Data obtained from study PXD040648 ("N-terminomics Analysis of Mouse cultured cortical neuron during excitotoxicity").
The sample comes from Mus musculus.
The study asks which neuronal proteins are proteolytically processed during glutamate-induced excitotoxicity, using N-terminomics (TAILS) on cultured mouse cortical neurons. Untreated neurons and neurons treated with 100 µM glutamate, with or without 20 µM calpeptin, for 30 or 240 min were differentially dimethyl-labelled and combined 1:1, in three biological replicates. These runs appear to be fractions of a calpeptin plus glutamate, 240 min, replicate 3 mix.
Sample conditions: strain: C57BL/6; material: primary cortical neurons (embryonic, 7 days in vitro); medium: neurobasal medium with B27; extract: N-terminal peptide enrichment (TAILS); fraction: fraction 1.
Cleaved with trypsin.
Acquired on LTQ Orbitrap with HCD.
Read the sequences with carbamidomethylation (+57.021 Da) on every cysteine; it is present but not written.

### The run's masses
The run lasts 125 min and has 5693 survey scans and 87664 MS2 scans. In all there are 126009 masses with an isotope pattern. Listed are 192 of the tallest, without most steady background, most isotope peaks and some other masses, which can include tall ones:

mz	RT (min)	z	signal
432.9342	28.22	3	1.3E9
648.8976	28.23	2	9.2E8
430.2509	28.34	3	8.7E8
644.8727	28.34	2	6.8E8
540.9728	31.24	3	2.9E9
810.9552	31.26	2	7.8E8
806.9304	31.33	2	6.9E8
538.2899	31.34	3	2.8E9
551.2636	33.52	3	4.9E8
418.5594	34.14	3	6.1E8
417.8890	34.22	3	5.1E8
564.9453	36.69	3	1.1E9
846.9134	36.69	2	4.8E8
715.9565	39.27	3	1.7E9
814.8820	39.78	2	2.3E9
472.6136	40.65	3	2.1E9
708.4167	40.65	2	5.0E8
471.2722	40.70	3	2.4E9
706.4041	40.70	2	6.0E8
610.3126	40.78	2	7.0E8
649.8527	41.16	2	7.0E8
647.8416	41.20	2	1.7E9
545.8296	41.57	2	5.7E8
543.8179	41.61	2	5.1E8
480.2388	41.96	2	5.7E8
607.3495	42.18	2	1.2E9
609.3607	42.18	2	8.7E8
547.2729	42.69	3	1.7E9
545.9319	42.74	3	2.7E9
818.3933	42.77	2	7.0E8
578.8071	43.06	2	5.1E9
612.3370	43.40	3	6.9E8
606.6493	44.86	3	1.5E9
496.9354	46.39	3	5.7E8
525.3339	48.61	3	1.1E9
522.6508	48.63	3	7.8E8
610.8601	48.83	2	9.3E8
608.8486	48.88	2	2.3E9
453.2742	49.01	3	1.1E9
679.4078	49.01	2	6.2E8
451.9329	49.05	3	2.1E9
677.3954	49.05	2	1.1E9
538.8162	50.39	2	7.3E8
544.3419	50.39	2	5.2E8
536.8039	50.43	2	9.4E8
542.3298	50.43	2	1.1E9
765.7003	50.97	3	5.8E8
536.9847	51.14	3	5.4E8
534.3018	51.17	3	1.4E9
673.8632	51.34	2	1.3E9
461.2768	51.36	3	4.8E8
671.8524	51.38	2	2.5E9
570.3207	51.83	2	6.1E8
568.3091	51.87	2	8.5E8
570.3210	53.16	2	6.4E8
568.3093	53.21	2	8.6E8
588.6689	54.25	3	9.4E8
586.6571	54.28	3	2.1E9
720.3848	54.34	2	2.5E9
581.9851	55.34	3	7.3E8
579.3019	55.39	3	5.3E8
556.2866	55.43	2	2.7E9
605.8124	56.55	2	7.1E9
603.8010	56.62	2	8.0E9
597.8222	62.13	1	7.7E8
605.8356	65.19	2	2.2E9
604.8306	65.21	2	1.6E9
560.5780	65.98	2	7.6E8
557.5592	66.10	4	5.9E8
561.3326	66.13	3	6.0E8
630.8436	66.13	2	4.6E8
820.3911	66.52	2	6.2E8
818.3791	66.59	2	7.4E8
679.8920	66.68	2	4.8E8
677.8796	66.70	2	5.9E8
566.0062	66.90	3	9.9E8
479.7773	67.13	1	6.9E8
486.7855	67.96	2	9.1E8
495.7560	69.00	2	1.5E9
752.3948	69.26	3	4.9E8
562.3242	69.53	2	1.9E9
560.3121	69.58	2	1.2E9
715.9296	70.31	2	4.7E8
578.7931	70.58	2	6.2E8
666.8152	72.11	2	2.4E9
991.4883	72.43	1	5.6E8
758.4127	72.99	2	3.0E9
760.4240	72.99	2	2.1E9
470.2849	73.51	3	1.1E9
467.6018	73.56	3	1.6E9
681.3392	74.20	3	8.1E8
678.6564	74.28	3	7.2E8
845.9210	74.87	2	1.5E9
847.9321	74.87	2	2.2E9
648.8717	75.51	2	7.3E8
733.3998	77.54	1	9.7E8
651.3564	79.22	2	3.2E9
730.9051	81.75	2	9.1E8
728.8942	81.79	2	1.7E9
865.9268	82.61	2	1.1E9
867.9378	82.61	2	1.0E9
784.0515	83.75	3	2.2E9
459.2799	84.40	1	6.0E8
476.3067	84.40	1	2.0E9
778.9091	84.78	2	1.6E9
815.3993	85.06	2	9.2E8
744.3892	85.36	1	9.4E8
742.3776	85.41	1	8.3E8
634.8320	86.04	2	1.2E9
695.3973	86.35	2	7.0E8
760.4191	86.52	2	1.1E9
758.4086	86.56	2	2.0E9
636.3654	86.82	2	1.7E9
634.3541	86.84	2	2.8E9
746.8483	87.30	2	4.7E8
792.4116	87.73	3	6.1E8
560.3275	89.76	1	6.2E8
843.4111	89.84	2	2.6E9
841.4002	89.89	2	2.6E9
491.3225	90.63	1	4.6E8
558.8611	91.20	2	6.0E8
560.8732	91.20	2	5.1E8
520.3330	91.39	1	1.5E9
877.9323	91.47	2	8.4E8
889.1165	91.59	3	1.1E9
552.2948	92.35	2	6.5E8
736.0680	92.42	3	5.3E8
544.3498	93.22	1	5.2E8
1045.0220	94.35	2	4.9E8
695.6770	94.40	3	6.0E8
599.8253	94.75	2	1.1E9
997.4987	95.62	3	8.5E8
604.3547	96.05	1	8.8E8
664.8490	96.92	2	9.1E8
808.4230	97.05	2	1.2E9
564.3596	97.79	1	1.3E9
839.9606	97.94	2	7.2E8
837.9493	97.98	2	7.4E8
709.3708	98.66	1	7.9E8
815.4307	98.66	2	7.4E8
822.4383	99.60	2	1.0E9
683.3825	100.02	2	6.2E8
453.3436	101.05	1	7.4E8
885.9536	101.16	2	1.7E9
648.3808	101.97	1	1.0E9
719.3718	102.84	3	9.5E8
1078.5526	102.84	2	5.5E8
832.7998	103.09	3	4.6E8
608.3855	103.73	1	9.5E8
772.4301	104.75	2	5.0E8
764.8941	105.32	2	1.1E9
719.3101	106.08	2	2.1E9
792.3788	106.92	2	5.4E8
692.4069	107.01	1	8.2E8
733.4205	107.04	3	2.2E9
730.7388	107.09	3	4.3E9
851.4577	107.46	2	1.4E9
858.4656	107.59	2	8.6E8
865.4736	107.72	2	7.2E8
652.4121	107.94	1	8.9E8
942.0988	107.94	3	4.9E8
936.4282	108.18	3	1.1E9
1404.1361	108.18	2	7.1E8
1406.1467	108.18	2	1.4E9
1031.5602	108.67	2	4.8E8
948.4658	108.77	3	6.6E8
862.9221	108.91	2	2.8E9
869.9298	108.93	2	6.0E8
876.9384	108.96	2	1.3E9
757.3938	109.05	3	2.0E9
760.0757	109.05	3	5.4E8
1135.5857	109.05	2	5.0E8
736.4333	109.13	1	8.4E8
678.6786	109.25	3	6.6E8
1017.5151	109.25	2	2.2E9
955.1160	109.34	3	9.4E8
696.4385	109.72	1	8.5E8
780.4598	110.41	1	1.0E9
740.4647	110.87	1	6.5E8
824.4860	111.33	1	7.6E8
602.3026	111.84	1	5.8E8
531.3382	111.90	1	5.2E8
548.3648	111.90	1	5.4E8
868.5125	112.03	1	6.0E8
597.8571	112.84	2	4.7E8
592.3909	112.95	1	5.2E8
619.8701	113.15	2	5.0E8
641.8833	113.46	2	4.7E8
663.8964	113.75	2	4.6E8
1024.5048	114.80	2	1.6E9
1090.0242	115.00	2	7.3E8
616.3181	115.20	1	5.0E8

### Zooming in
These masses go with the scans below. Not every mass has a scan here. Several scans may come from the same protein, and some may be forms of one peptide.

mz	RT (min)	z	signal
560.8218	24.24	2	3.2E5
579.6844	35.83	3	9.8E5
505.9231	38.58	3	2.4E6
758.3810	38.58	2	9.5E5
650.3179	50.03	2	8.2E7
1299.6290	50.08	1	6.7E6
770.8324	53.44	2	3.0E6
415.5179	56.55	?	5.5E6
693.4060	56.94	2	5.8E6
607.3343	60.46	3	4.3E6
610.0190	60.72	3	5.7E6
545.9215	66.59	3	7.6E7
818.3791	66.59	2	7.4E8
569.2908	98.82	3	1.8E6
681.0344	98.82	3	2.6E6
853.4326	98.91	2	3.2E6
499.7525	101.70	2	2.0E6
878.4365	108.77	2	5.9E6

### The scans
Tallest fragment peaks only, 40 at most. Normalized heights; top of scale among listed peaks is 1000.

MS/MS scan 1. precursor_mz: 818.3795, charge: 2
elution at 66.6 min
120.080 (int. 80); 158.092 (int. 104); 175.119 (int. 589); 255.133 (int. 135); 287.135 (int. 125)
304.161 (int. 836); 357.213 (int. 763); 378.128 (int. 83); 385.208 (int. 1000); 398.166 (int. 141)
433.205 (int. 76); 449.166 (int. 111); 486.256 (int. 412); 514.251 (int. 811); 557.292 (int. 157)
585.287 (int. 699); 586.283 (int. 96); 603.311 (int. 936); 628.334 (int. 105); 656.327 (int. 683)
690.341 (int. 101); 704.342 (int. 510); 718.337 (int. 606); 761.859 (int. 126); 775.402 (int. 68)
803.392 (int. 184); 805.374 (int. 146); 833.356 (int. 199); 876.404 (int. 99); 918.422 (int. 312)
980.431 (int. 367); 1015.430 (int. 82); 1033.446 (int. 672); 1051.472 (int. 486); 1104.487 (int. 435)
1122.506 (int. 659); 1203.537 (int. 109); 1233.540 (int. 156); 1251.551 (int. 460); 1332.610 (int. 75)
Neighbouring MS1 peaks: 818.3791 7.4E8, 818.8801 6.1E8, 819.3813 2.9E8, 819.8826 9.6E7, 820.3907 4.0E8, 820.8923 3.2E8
Peak labels: 175.119 y1 +R, 304.161 y2 +E, 433.205 y3 +E, 603.311 y5 +AV, 718.337 y6 +D, 833.356 y7 +D, 980.431 y8 +F, 1051.472 y9 +A, 1122.506 y10 +A, 1251.551 y11 +E, 385.208 b3 +ADK(but), 514.251 b4 +E, 585.287 b5 +A, 656.327 b6 +A, 803.392 b7 +F, 918.422 b8 +D, 1033.446 b9 +D, 1104.487 b10 +A, 158.092 y1-NH3, 287.135 y2-NH3, 586.283 y5-NH3, 1233.540 y11-H2O, 1015.430 b9-H2O, 357.213 a3, 486.256 a4, 557.292 a5, 628.334 a6, 775.402 a7, 378.128 int. FDD, 449.166 int. AFDD, 120.080 immonium F
First choice: ADK(but)EAAFDDAVEER
How sure: 25%
Could also be: n/a
Protein: Histone-binding protein RBBP4 (Rbbp4, Q60972), if the peptide is right

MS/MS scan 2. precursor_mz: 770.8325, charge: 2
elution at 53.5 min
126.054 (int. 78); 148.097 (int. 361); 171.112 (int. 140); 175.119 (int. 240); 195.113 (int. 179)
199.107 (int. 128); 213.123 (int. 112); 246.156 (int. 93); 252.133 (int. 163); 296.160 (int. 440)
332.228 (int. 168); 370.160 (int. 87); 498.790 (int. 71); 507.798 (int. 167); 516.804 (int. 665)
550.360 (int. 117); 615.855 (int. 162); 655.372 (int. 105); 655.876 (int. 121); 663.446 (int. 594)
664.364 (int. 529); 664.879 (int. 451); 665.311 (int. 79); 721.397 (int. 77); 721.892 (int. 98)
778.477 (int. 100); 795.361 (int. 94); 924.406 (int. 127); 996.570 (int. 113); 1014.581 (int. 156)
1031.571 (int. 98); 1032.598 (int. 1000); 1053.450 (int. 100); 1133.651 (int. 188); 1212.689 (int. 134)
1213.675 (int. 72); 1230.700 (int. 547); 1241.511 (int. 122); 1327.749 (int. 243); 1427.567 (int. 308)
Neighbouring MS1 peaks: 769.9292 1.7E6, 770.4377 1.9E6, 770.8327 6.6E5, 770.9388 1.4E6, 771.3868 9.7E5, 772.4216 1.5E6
Peak labels: no assignments
First choice: no reliable match

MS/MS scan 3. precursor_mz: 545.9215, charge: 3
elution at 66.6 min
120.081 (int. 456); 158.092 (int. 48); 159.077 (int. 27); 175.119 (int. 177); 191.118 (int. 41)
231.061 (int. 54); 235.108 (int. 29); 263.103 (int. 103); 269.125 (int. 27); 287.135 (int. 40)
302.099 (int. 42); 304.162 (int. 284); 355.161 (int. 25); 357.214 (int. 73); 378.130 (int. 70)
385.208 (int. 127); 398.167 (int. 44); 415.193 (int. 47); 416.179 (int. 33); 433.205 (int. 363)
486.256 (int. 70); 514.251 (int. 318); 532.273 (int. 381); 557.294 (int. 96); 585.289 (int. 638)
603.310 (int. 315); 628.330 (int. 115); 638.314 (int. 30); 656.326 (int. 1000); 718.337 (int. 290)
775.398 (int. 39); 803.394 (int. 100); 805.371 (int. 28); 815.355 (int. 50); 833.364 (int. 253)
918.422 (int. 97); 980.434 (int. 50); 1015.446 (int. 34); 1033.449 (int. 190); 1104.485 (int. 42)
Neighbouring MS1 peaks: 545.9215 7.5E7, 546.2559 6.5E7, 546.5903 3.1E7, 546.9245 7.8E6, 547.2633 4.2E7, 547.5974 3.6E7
Peak labels: 175.119 y1 +R, 304.162 y2 +E, 433.205 y3 +E, 532.273 y4 +V, 603.310 y5 +A, 718.337 y6 +D, 833.364 y7 +D, 980.434 y8 +F, 385.208 b3 +ADK(but), 514.251 b4 +E, 585.289 b5 +A, 656.326 b6 +A, 803.394 b7 +F, 918.422 b8 +D, 1033.449 b9 +D, 1104.485 b10 +A, 158.092 y1-NH3, 287.135 y2-NH3, 415.193 y3-H2O, 416.179 y3-NH3, 815.355 y7-H2O, 638.314 b6-H2O, 1015.446 b9-H2O, 159.077 a2, 357.214 a3, 486.256 a4, 557.294 a5, 628.330 a6, 775.398 a7, 231.061 int. DD, 235.108 int. FD-CO, 263.103 int. FD, 302.099 int. DDA, 378.130 int. FDD, 120.081 immonium F
First choice: ADK(but)EAAFDDAVEER
How sure: 50%
Could also be: n/a
Protein: Histone-binding protein RBBP4 (Rbbp4, Q60972), if the peptide is right

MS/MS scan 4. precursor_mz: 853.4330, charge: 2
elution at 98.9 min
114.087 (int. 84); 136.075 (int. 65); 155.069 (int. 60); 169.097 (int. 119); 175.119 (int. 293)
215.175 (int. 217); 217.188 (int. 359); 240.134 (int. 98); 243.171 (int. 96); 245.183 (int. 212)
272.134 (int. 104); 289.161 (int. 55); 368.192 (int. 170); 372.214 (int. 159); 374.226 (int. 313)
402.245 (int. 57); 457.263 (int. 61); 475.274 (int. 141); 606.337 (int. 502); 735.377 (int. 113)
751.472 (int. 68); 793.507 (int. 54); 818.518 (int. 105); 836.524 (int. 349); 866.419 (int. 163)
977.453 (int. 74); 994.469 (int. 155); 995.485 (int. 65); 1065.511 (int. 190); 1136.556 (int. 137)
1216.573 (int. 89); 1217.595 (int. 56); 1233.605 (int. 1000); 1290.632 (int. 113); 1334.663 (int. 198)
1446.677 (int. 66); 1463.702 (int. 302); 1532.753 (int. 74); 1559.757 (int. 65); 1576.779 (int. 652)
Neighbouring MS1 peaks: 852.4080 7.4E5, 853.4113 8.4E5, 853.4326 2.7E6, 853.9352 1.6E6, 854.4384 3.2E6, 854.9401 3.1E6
Peak labels: 175.119 y1 +R, 289.161 y2 +N, 402.245 y3 +L, 606.337 y5 +GF, 735.377 y6 +E, 866.419 y7 +M, 994.469 y8 +Q, 1065.511 y9 +A, 1136.556 y10 +A, 1233.605 y11 +P, 1334.663 y12 +T, 1463.702 y13 +E, 1576.779 y14 +L, 243.171 b2 +(me2)-TL, 372.214 b3 +E, 272.134 y2-NH3, 977.453 y8-NH3, 1216.573 y11-NH3, 1446.677 y13-NH3, 1559.757 y14-NH3, 215.175 a2, 169.097 int. PA, 240.134 int. PAA, 368.192 int. PAAQ
First choice: (me2)-TLETPAAQMEGFLNR
How sure: 90%
Could also be: n/a
Protein: Spectrin beta chain, non-erythrocytic 1 (Sptbn1, Q62261)

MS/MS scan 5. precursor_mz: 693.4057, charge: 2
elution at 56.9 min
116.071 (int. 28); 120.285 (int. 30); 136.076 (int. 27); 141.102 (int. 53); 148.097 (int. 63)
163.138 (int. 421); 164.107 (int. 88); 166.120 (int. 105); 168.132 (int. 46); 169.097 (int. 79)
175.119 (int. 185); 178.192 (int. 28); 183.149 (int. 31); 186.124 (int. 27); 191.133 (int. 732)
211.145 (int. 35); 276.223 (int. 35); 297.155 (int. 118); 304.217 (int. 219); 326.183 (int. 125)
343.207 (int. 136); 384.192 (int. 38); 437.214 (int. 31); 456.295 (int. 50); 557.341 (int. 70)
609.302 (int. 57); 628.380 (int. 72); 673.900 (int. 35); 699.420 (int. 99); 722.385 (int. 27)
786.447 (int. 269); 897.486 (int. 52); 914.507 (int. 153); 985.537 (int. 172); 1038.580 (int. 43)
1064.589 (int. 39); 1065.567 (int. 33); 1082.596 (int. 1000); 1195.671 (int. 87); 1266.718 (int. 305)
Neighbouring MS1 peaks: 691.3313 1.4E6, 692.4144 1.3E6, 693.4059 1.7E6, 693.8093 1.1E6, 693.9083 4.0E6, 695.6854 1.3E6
Peak labels: 175.119 y1 +R, 343.207 y3 +PA, 456.295 y4 +L, 557.341 y5 +T, 628.380 y6 +A, 699.420 y7 +A, 786.447 y8 +S, 914.507 y9 +Q, 985.537 y10 +A, 1082.596 y11 +P, 1195.671 y12 +L, 1266.718 y13 +A, 191.133 b2 +(me2+4)-SA, 304.217 b3 +L, 326.183 y3-NH3, 897.486 y9-NH3, 1064.589 y11-H2O, 1065.567 y11-NH3, 163.138 a2, 276.223 a3, 141.102 int. PA-CO, 169.097 int. PA, 183.149 int. LP-CO, 211.145 int. LP, 297.155 int. PAQ
First choice: (me2+4)-SALPAQSAATLPAR
How sure: 90%
Could also be: n/a
Protein: Spectrin beta chain, non-erythrocytic 1 (Sptbn1, Q62261)

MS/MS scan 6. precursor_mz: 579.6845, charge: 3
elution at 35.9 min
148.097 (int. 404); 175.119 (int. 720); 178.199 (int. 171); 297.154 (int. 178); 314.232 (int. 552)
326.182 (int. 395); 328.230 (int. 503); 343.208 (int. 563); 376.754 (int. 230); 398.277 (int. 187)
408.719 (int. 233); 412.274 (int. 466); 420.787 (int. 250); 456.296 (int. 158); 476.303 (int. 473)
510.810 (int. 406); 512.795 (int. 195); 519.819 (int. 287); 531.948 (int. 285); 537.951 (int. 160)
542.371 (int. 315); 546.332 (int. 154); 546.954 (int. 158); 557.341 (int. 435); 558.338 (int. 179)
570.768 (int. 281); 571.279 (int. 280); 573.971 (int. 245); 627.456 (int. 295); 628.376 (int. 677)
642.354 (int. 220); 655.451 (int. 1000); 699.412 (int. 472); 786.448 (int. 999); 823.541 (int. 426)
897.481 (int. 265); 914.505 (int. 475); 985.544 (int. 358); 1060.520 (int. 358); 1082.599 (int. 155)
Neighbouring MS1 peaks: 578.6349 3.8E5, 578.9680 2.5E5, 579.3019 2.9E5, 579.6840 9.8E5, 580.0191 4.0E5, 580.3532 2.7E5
Against scan 5, this peptide measures about 351.23 Da heavier. Shared peaks include scan 5's y4, y5, y6, y7, y8, y9, y10 and y11. Shifted by that mass: scan 5's b2 to 542.371 (b5 here), b3 to 655.451 (b6 here).
Peak labels: 175.119 y1 +R, 343.208 y3 +PA, 456.296 y4 +L, 557.341 y5 +T, 628.376 y6 +A, 699.412 y7 +A, 786.448 y8 +S, 914.505 y9 +Q, 985.544 y10 +A, 1082.599 y11 +P, 542.371 b5, 655.451 b6 +L, 328.230 b6++, 376.754 b7++ +P, 823.541 b8 +A, 412.274 b8++, 476.303 b9++ +Q, 519.819 b10++ +S, 326.182 y3-NH3, 897.481 y9-NH3, 510.810 b10-H2O++, 546.332 b11-H2O++, 627.456 a6, 297.154 int. PAQ
First choice: K(me2)AK(me2)SALPAQSAATLPAR
How sure: 80%
Could also be: (me2)-KAK(me2)SALPAQSAATLPAR (prob. 10%)
These differ only in where the modification sits.
Protein: Spectrin beta chain, non-erythrocytic 1 (Sptbn1, Q62261)

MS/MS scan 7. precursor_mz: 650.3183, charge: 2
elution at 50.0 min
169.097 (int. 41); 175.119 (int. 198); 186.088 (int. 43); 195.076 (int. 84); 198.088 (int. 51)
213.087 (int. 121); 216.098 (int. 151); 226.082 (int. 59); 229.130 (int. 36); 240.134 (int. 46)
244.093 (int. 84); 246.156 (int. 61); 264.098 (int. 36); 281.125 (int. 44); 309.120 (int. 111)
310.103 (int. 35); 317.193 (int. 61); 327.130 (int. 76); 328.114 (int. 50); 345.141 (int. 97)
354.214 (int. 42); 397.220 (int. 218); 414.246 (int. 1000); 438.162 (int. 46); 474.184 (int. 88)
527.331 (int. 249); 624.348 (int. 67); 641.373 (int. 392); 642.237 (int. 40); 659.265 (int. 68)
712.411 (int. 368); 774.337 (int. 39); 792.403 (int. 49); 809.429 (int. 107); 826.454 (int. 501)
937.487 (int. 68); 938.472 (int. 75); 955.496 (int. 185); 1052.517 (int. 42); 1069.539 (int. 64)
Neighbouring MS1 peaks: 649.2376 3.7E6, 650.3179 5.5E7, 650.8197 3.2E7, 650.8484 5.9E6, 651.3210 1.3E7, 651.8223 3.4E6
Peak labels: 175.119 y1 +R, 246.156 y2 +A, 317.193 y3 +A, 414.246 y4 +P, 527.331 y5 +L, 641.373 y6 +N, 712.411 y7 +A, 826.454 y8 +N, 955.496 y9 +E, 1069.539 y10 +N, 345.141 b3 +(ac)-STN, 474.184 b4 +E, 659.265 b6 +NA, 229.130 y2-NH3, 397.220 y4-NH3, 624.348 y6-NH3, 809.429 y8-NH3, 937.487 y9-H2O, 938.472 y9-NH3, 1052.517 y10-NH3, 213.087 b2-H2O, 327.130 b3-H2O, 328.114 b3-NH3, 642.237 b6-NH3, 169.097 int. PA, 186.088 int. NA, 198.088 int. TN-H2O, 216.098 int. TN, 226.082 int. NE-H2O, 240.134 int. PAA, 244.093 int. NE
First choice: (ac)-STNENANLPAAR
How sure: 99%
Could also be: n/a
Protein: Importin subunit alpha-1 (Kpna2, P52293)

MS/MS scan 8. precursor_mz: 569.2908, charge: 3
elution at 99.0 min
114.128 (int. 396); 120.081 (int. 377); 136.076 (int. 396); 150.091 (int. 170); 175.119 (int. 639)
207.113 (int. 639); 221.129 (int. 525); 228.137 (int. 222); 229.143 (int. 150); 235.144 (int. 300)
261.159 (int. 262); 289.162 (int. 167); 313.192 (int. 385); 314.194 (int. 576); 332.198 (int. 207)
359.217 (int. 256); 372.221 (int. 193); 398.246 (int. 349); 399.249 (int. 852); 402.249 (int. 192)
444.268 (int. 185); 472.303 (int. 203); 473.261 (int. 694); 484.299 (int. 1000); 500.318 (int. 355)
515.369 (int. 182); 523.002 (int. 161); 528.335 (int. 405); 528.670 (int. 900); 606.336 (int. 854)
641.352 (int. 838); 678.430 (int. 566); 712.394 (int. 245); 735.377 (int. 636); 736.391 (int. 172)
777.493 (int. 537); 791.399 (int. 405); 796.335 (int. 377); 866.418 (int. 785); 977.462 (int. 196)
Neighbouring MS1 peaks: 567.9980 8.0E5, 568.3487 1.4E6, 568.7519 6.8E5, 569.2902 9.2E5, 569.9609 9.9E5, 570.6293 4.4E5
The same neutral mass as scan 4, in a different charge state and at about the same time. Recurring here: that scan's y1, y2, y3, y5, y6 and y7.
Peak labels: 175.119 y1 +R, 289.162 y2 +N, 402.249 y3 +L, 606.336 y5 +GF, 735.377 y6 +E, 866.418 y7 +M, 473.261 b4, 641.352 b6 +PA, 712.394 b7 +A, 120.081 immonium F
First choice: (me2)-TLETPAAQMEGFLNR
How sure: 90%
Could also be: n/a
Protein: Spectrin beta chain, non-erythrocytic 1 (Sptbn1, Q62261)

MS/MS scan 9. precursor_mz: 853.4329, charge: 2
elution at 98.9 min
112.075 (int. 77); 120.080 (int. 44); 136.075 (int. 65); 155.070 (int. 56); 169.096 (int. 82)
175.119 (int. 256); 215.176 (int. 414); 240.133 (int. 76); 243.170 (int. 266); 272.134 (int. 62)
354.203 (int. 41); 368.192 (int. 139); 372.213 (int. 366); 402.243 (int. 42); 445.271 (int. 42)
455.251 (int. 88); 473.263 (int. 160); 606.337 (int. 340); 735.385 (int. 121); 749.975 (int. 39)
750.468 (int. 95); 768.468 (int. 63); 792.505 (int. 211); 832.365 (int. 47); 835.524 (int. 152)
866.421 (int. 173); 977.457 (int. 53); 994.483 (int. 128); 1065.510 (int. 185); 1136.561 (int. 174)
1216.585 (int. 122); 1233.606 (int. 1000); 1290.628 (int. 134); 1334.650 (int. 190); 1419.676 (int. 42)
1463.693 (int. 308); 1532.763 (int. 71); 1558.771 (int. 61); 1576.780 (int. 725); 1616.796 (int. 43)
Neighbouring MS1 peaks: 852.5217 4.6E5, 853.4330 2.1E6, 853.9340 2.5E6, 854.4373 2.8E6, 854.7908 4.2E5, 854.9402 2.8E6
The same precursor as scan 4 and at about the same time. Shared peaks include that scan's y7, y8, y9, y10, y11, y12, y13 and y14.
Peak labels: 175.119 y1 +R, 402.243 y3 +LN, 606.337 y5 +GF, 735.385 y6 +E, 866.421 y7 +M, 994.483 y8 +Q, 1065.510 y9 +A, 1136.561 y10 +A, 1233.606 y11 +P, 1334.650 y12 +T, 1463.693 y13 +E, 1576.780 y14 +L, 243.170 b2 +(me2)-TL, 372.213 b3 +E, 473.263 b4 +T, 272.134 y2-NH3, 977.457 y8-NH3, 1216.585 y11-NH3, 1558.771 y14-H2O, 354.203 b3-H2O, 455.251 b4-H2O, 215.176 a2, 169.096 int. PA, 240.133 int. PAA, 368.192 int. PAAQ, 120.080 immonium F
First choice: (me2)-TLETPAAQMEGFLNR
How sure: 90%
Could also be: n/a
Protein: Spectrin beta chain, non-erythrocytic 1 (Sptbn1, Q62261)

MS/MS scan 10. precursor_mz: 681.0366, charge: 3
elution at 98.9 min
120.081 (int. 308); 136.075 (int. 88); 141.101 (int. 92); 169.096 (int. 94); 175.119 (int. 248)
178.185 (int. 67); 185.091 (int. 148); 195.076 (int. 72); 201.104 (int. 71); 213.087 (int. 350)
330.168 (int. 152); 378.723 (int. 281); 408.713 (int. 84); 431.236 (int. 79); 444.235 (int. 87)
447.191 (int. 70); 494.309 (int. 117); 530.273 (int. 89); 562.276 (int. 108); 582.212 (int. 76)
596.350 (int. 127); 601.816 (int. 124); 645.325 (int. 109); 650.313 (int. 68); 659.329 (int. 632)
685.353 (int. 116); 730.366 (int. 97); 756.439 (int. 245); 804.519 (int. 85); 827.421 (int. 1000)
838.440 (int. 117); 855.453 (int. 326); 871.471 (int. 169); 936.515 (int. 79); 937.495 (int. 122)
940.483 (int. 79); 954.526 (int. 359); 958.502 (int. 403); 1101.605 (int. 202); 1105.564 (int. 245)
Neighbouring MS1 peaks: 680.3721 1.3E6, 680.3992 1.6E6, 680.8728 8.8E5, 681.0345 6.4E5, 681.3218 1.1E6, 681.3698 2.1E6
Peak labels: 175.119 y1 +R, 431.236 y4 +AQG, 562.276 y5 +M, 659.329 y6 +P, 330.168 y6++, 730.366 y7 +A, 827.421 y8 +P, 685.353 b6, 855.453 b8 +LG, 954.526 b9 +V, 936.515 b9-H2O, 937.495 b9-NH3, 141.101 int. PA-CO, 169.096 int. PA, 120.081 immonium F
First choice: QDAVK(me2)DLGVFIPAPMAQGR
How sure: 80%
Could also be: n/a
Protein: Eukaryotic translation initiation factor 4 gamma 2 (Eif4g2, Q62448), if the peptide is right

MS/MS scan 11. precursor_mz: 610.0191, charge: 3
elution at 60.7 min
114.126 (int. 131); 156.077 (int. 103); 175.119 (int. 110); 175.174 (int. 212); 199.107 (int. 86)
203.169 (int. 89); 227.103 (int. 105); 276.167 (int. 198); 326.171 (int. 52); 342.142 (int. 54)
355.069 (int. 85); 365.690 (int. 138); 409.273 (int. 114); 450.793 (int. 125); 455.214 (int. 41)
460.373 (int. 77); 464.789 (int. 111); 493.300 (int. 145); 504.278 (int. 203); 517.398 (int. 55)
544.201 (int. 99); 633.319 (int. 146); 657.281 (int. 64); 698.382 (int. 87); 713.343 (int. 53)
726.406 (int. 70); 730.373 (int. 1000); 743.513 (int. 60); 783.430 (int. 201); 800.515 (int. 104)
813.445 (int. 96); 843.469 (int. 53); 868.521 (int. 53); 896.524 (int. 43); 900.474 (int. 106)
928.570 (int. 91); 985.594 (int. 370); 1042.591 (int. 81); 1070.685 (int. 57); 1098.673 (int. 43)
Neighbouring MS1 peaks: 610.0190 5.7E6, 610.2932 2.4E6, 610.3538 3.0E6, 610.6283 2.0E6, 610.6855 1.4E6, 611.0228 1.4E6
Peak labels: 175.119 y1 +R, 276.167 y2 +T, 504.278 y4 +VE, 633.319 y5 +E, 730.373 y6 +P, 365.690 y6++, 900.474 y8 +GL, 813.445 y15++, 203.169 b2 +(me2+4)-GL, 460.373 b4 +PK(me2+4), 517.398 b5 +G, 800.515 b8 +PEG, 928.570 b9 +Q, 464.789 b9++, 985.594 b10 +G, 493.300 b10++, 1098.673 b11 +L, 713.343 y6-NH3, 175.174 a2, 1070.685 a11, 199.107 int. PE-CO, 227.103 int. PE, 326.171 int. PEV, 455.214 int. PEVE
First choice: (me2+4)-GLPK(me2+4)GPEGQGLPEVETR
How sure: 90%
Could also be: n/a
Protein: Coiled-coil domain-containing protein 93 (Ccdc93, Q7TQK5)

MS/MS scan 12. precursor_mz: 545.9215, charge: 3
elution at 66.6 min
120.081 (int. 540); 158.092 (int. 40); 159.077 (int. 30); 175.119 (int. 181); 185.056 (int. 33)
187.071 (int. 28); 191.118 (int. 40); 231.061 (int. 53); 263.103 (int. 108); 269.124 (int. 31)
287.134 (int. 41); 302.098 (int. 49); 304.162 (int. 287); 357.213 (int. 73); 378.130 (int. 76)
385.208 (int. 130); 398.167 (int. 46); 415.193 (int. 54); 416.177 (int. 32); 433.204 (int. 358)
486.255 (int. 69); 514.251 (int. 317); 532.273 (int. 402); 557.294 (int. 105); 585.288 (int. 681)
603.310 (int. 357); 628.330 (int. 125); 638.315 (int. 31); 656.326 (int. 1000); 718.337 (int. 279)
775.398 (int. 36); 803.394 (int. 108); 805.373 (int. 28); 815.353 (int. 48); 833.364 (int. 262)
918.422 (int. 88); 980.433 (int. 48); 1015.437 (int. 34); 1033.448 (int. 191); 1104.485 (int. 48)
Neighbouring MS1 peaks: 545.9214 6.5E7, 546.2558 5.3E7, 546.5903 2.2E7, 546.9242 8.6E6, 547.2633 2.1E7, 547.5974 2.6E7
Peak labels: 175.119 y1 +R, 304.162 y2 +E, 433.204 y3 +E, 532.273 y4 +V, 603.310 y5 +A, 718.337 y6 +D, 833.364 y7 +D, 980.433 y8 +F, 187.071 b2 +AD, 385.208 b3 +K(but), 514.251 b4 +E, 585.288 b5 +A, 656.326 b6 +A, 803.394 b7 +F, 918.422 b8 +D, 1033.448 b9 +D, 1104.485 b10 +A, 158.092 y1-NH3, 287.134 y2-NH3, 415.193 y3-H2O, 416.177 y3-NH3, 815.353 y7-H2O, 638.315 b6-H2O, 1015.437 b9-H2O, 159.077 a2, 357.213 a3, 486.255 a4, 557.294 a5, 628.330 a6, 775.398 a7, 231.061 int. DD, 263.103 int. FD, 302.098 int. DDA, 378.130 int. FDD, 120.081 immonium F
First choice: ADK(but)EAAFDDAVEER
How sure: 80%
Could also be: n/a
Protein: Histone-binding protein RBBP4 (Rbbp4, Q60972), if the peptide is right

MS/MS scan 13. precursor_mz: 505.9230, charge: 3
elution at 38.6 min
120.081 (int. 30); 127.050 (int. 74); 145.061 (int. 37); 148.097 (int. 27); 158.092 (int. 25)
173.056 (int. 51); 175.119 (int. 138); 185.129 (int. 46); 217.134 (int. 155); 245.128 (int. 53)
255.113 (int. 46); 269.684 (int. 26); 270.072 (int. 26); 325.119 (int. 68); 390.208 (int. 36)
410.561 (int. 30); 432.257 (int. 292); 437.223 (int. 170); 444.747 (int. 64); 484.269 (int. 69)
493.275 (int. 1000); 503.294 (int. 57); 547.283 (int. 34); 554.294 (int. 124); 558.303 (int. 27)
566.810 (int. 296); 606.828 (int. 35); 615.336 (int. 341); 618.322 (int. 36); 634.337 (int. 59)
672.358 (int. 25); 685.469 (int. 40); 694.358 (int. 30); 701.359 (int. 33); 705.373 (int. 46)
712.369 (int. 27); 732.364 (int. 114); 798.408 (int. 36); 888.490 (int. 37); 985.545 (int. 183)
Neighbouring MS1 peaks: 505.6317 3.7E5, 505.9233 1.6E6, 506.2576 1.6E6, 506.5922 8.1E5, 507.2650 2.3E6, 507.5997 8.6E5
Peak labels: 175.119 y1 +R, 432.257 y4 +GTV, 547.283 y5 +D, 618.322 y6 +A, 732.364 y7 +N, 888.490 y8 +K(me2), 444.747 y8++, 985.545 y9 +P, 493.275 y9++, 566.810 y10++ +F, 615.336 y11++ +P, 410.561 y11+++, 672.358 y12++ +N, 173.056 b2 +GD, 158.092 y1-NH3, 484.269 y9-H2O++, 606.828 y11-NH3++, 270.072 b3-NH3, 145.061 a2, 217.134 int. PF-CO, 245.128 int. PF, 554.294 int. PK(me2)NAD, 120.081 immonium F
First choice: GDNPFPK(me2)NADGTVR
How sure: 90%
Could also be: n/a
Protein: Aldo-keto reductase family 1 member A1 (Akr1a1, Q9JII6)

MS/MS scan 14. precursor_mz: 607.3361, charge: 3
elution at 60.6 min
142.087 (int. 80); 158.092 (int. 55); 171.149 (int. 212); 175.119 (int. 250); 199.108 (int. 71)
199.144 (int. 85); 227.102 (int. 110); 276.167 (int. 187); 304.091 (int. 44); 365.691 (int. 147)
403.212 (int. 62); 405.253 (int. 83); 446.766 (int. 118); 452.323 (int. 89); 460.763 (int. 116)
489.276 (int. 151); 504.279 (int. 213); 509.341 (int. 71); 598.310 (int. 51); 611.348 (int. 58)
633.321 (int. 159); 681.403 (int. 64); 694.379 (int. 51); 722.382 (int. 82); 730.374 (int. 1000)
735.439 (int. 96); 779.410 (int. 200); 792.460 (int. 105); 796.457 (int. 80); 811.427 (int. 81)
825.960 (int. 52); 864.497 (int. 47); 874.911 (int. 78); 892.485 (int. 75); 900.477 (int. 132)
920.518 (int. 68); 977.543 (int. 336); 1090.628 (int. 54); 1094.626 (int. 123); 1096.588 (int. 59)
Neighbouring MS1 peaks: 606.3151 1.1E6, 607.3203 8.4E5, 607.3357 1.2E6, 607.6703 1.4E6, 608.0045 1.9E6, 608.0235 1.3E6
Relative to scan 11, this peptide measures about 8.05 Da lighter. Shared peaks include that scan's y1, y2, y4, y5, y6, y6++ and y8. Shifted by that mass, divided by the ion's charge: scan 11's b4 to 452.323, b5 to 509.341, b8 to 792.460, b9 to 920.518, b9++ to 460.763.
Peak labels: 175.119 y1 +R, 276.167 y2 +T, 504.279 y4 +VE, 633.321 y5 +E, 730.374 y6 +P, 365.691 y6++, 900.477 y8 +GL, 811.427 y15++, 199.144 b2 +(me2)-GL, 452.323 b4 +PK(me2), 509.341 b5 +G, 735.439 b7 +PE, 792.460 b8 +G, 920.518 b9 +Q, 460.763 b9++, 977.543 b10 +G, 489.276 b10++, 1090.628 b11 +L, 158.092 y1-NH3, 171.149 a2, 199.108 int. PE-CO, 227.102 int. PE
First choice: (me2)-GLPK(me2)GPEGQGLPEVETR
How sure: 90%
Could also be: n/a
Protein: Coiled-coil domain-containing protein 93 (Ccdc93, Q7TQK5)

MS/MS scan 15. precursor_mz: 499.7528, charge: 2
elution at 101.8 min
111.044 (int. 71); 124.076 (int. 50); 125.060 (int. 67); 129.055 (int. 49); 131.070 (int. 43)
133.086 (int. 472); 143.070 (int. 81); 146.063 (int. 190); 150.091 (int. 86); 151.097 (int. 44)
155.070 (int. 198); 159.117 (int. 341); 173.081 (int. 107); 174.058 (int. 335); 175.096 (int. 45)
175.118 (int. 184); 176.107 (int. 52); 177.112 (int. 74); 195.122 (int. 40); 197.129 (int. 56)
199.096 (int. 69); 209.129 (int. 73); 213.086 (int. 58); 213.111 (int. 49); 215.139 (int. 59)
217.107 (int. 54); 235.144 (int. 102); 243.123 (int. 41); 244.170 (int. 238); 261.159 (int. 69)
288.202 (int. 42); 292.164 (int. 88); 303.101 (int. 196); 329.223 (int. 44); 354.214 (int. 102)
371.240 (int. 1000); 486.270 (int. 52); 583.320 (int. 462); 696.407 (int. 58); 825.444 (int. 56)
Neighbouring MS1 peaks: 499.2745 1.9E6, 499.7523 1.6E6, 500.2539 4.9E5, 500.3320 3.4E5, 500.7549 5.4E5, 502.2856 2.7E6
Peak labels: 175.118 y1 +R, 371.240 y3 +PV, 486.270 y4 +D, 583.320 y5 +P, 292.164 y5++, 696.407 y6 +L, 825.444 y7 +E, 174.058 b1 +(ac)-M, 303.101 b2 +E, 354.214 y3-NH3, 146.063 a1, 197.129 int. PV, 213.086 int. PD
First choice: (ac)-MELPDPVR
How sure: 99%
Could also be: n/a
Protein: Transmembrane protein 17 (Tmem17, Q8K0U3)

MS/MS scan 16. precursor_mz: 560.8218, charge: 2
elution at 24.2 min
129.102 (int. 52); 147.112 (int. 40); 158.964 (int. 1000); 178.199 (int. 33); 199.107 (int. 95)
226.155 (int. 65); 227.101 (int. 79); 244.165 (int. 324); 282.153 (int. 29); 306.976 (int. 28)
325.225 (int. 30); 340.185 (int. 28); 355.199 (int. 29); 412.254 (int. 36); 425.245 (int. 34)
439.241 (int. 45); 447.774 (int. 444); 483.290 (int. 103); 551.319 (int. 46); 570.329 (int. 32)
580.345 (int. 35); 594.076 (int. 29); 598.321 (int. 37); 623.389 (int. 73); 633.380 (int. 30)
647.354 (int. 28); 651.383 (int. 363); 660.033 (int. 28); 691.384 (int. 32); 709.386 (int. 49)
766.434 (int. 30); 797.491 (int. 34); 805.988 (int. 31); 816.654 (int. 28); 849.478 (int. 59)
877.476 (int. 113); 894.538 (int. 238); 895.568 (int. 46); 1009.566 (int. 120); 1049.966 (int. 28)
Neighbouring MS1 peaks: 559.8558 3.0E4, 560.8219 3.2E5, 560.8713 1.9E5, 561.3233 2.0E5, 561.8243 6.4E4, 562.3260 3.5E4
Peak labels: 147.112 y1 +K, 244.165 y2 +P, 412.254 y4 +PA, 483.290 y5 +A, 570.329 y6 +S, 797.491 y8 +AK(me2), 894.538 y9 +P, 447.774 y9++, 227.101 b2 +PE, 551.319 b5 +PAK(me2), 709.386 b7 +SA, 355.199 b7++, 877.476 b9 +PA, 439.241 b9++, 129.102 y1-H2O, 226.155 y2-H2O, 691.384 b7-H2O, 199.107 a2, 849.478 a9, 325.225 int. PAK(me2), 580.345 int. PAK(me2)SAP
First choice: PEPAK(me2)SAPAPK
How sure: 85%
Could also be: n/a
Protein: Histone H2B type 1-C/E/G (H2bc4, Q6ZWY9) (or a close relative)

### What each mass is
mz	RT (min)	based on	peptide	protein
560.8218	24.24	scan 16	PEPAK(me2)SAPAPK	H2bc4 (or a close relative)
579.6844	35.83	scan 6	K(me2)AK(me2)SALPAQSAATLPAR (site uncertain)	Sptbn1
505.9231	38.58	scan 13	GDNPFPK(me2)NADGTVR	Akr1a1
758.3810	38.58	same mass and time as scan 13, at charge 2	GDNPFPK(me2)NADGTVR	Akr1a1
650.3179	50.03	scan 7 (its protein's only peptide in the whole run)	(ac)-STNENANLPAAR	Kpna2 (rests on one peptide)
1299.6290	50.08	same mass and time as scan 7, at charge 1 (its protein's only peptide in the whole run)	(ac)-STNENANLPAAR	Kpna2 (rests on one peptide)
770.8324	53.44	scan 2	not assigned	-
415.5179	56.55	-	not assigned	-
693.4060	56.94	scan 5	(me2+4)-SALPAQSAATLPAR	Sptbn1
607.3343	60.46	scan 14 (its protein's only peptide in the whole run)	(me2)-GLPK(me2)GPEGQGLPEVETR	Ccdc93 (rests on one peptide)
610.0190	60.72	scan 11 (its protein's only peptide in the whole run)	(me2+4)-GLPK(me2+4)GPEGQGLPEVETR	Ccdc93 (rests on one peptide)
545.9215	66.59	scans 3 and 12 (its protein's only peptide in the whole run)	ADK(but)EAAFDDAVEER (uncertain)	Rbbp4, if the peptide is right (rests on one peptide)
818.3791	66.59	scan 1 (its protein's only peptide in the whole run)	ADK(but)EAAFDDAVEER (only a guess)	Rbbp4, if the peptide is right (rests on one peptide)
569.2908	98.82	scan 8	(me2)-TLETPAAQMEGFLNR	Sptbn1
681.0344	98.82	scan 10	QDAVK(me2)DLGVFIPAPMAQGR (uncertain)	Eif4g2, if the peptide is right
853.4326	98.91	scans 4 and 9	(me2)-TLETPAAQMEGFLNR	Sptbn1
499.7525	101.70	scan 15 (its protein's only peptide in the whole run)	(ac)-MELPDPVR	Tmem17 (rests on one peptide)
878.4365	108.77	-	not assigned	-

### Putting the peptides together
- Scans 4, 5, 6, 8 and 9: 3 peptides of Spectrin beta chain, non-erythrocytic 1 (Sptbn1, Q62261). These scans cover residues 2174-2205 of its 2363 residues.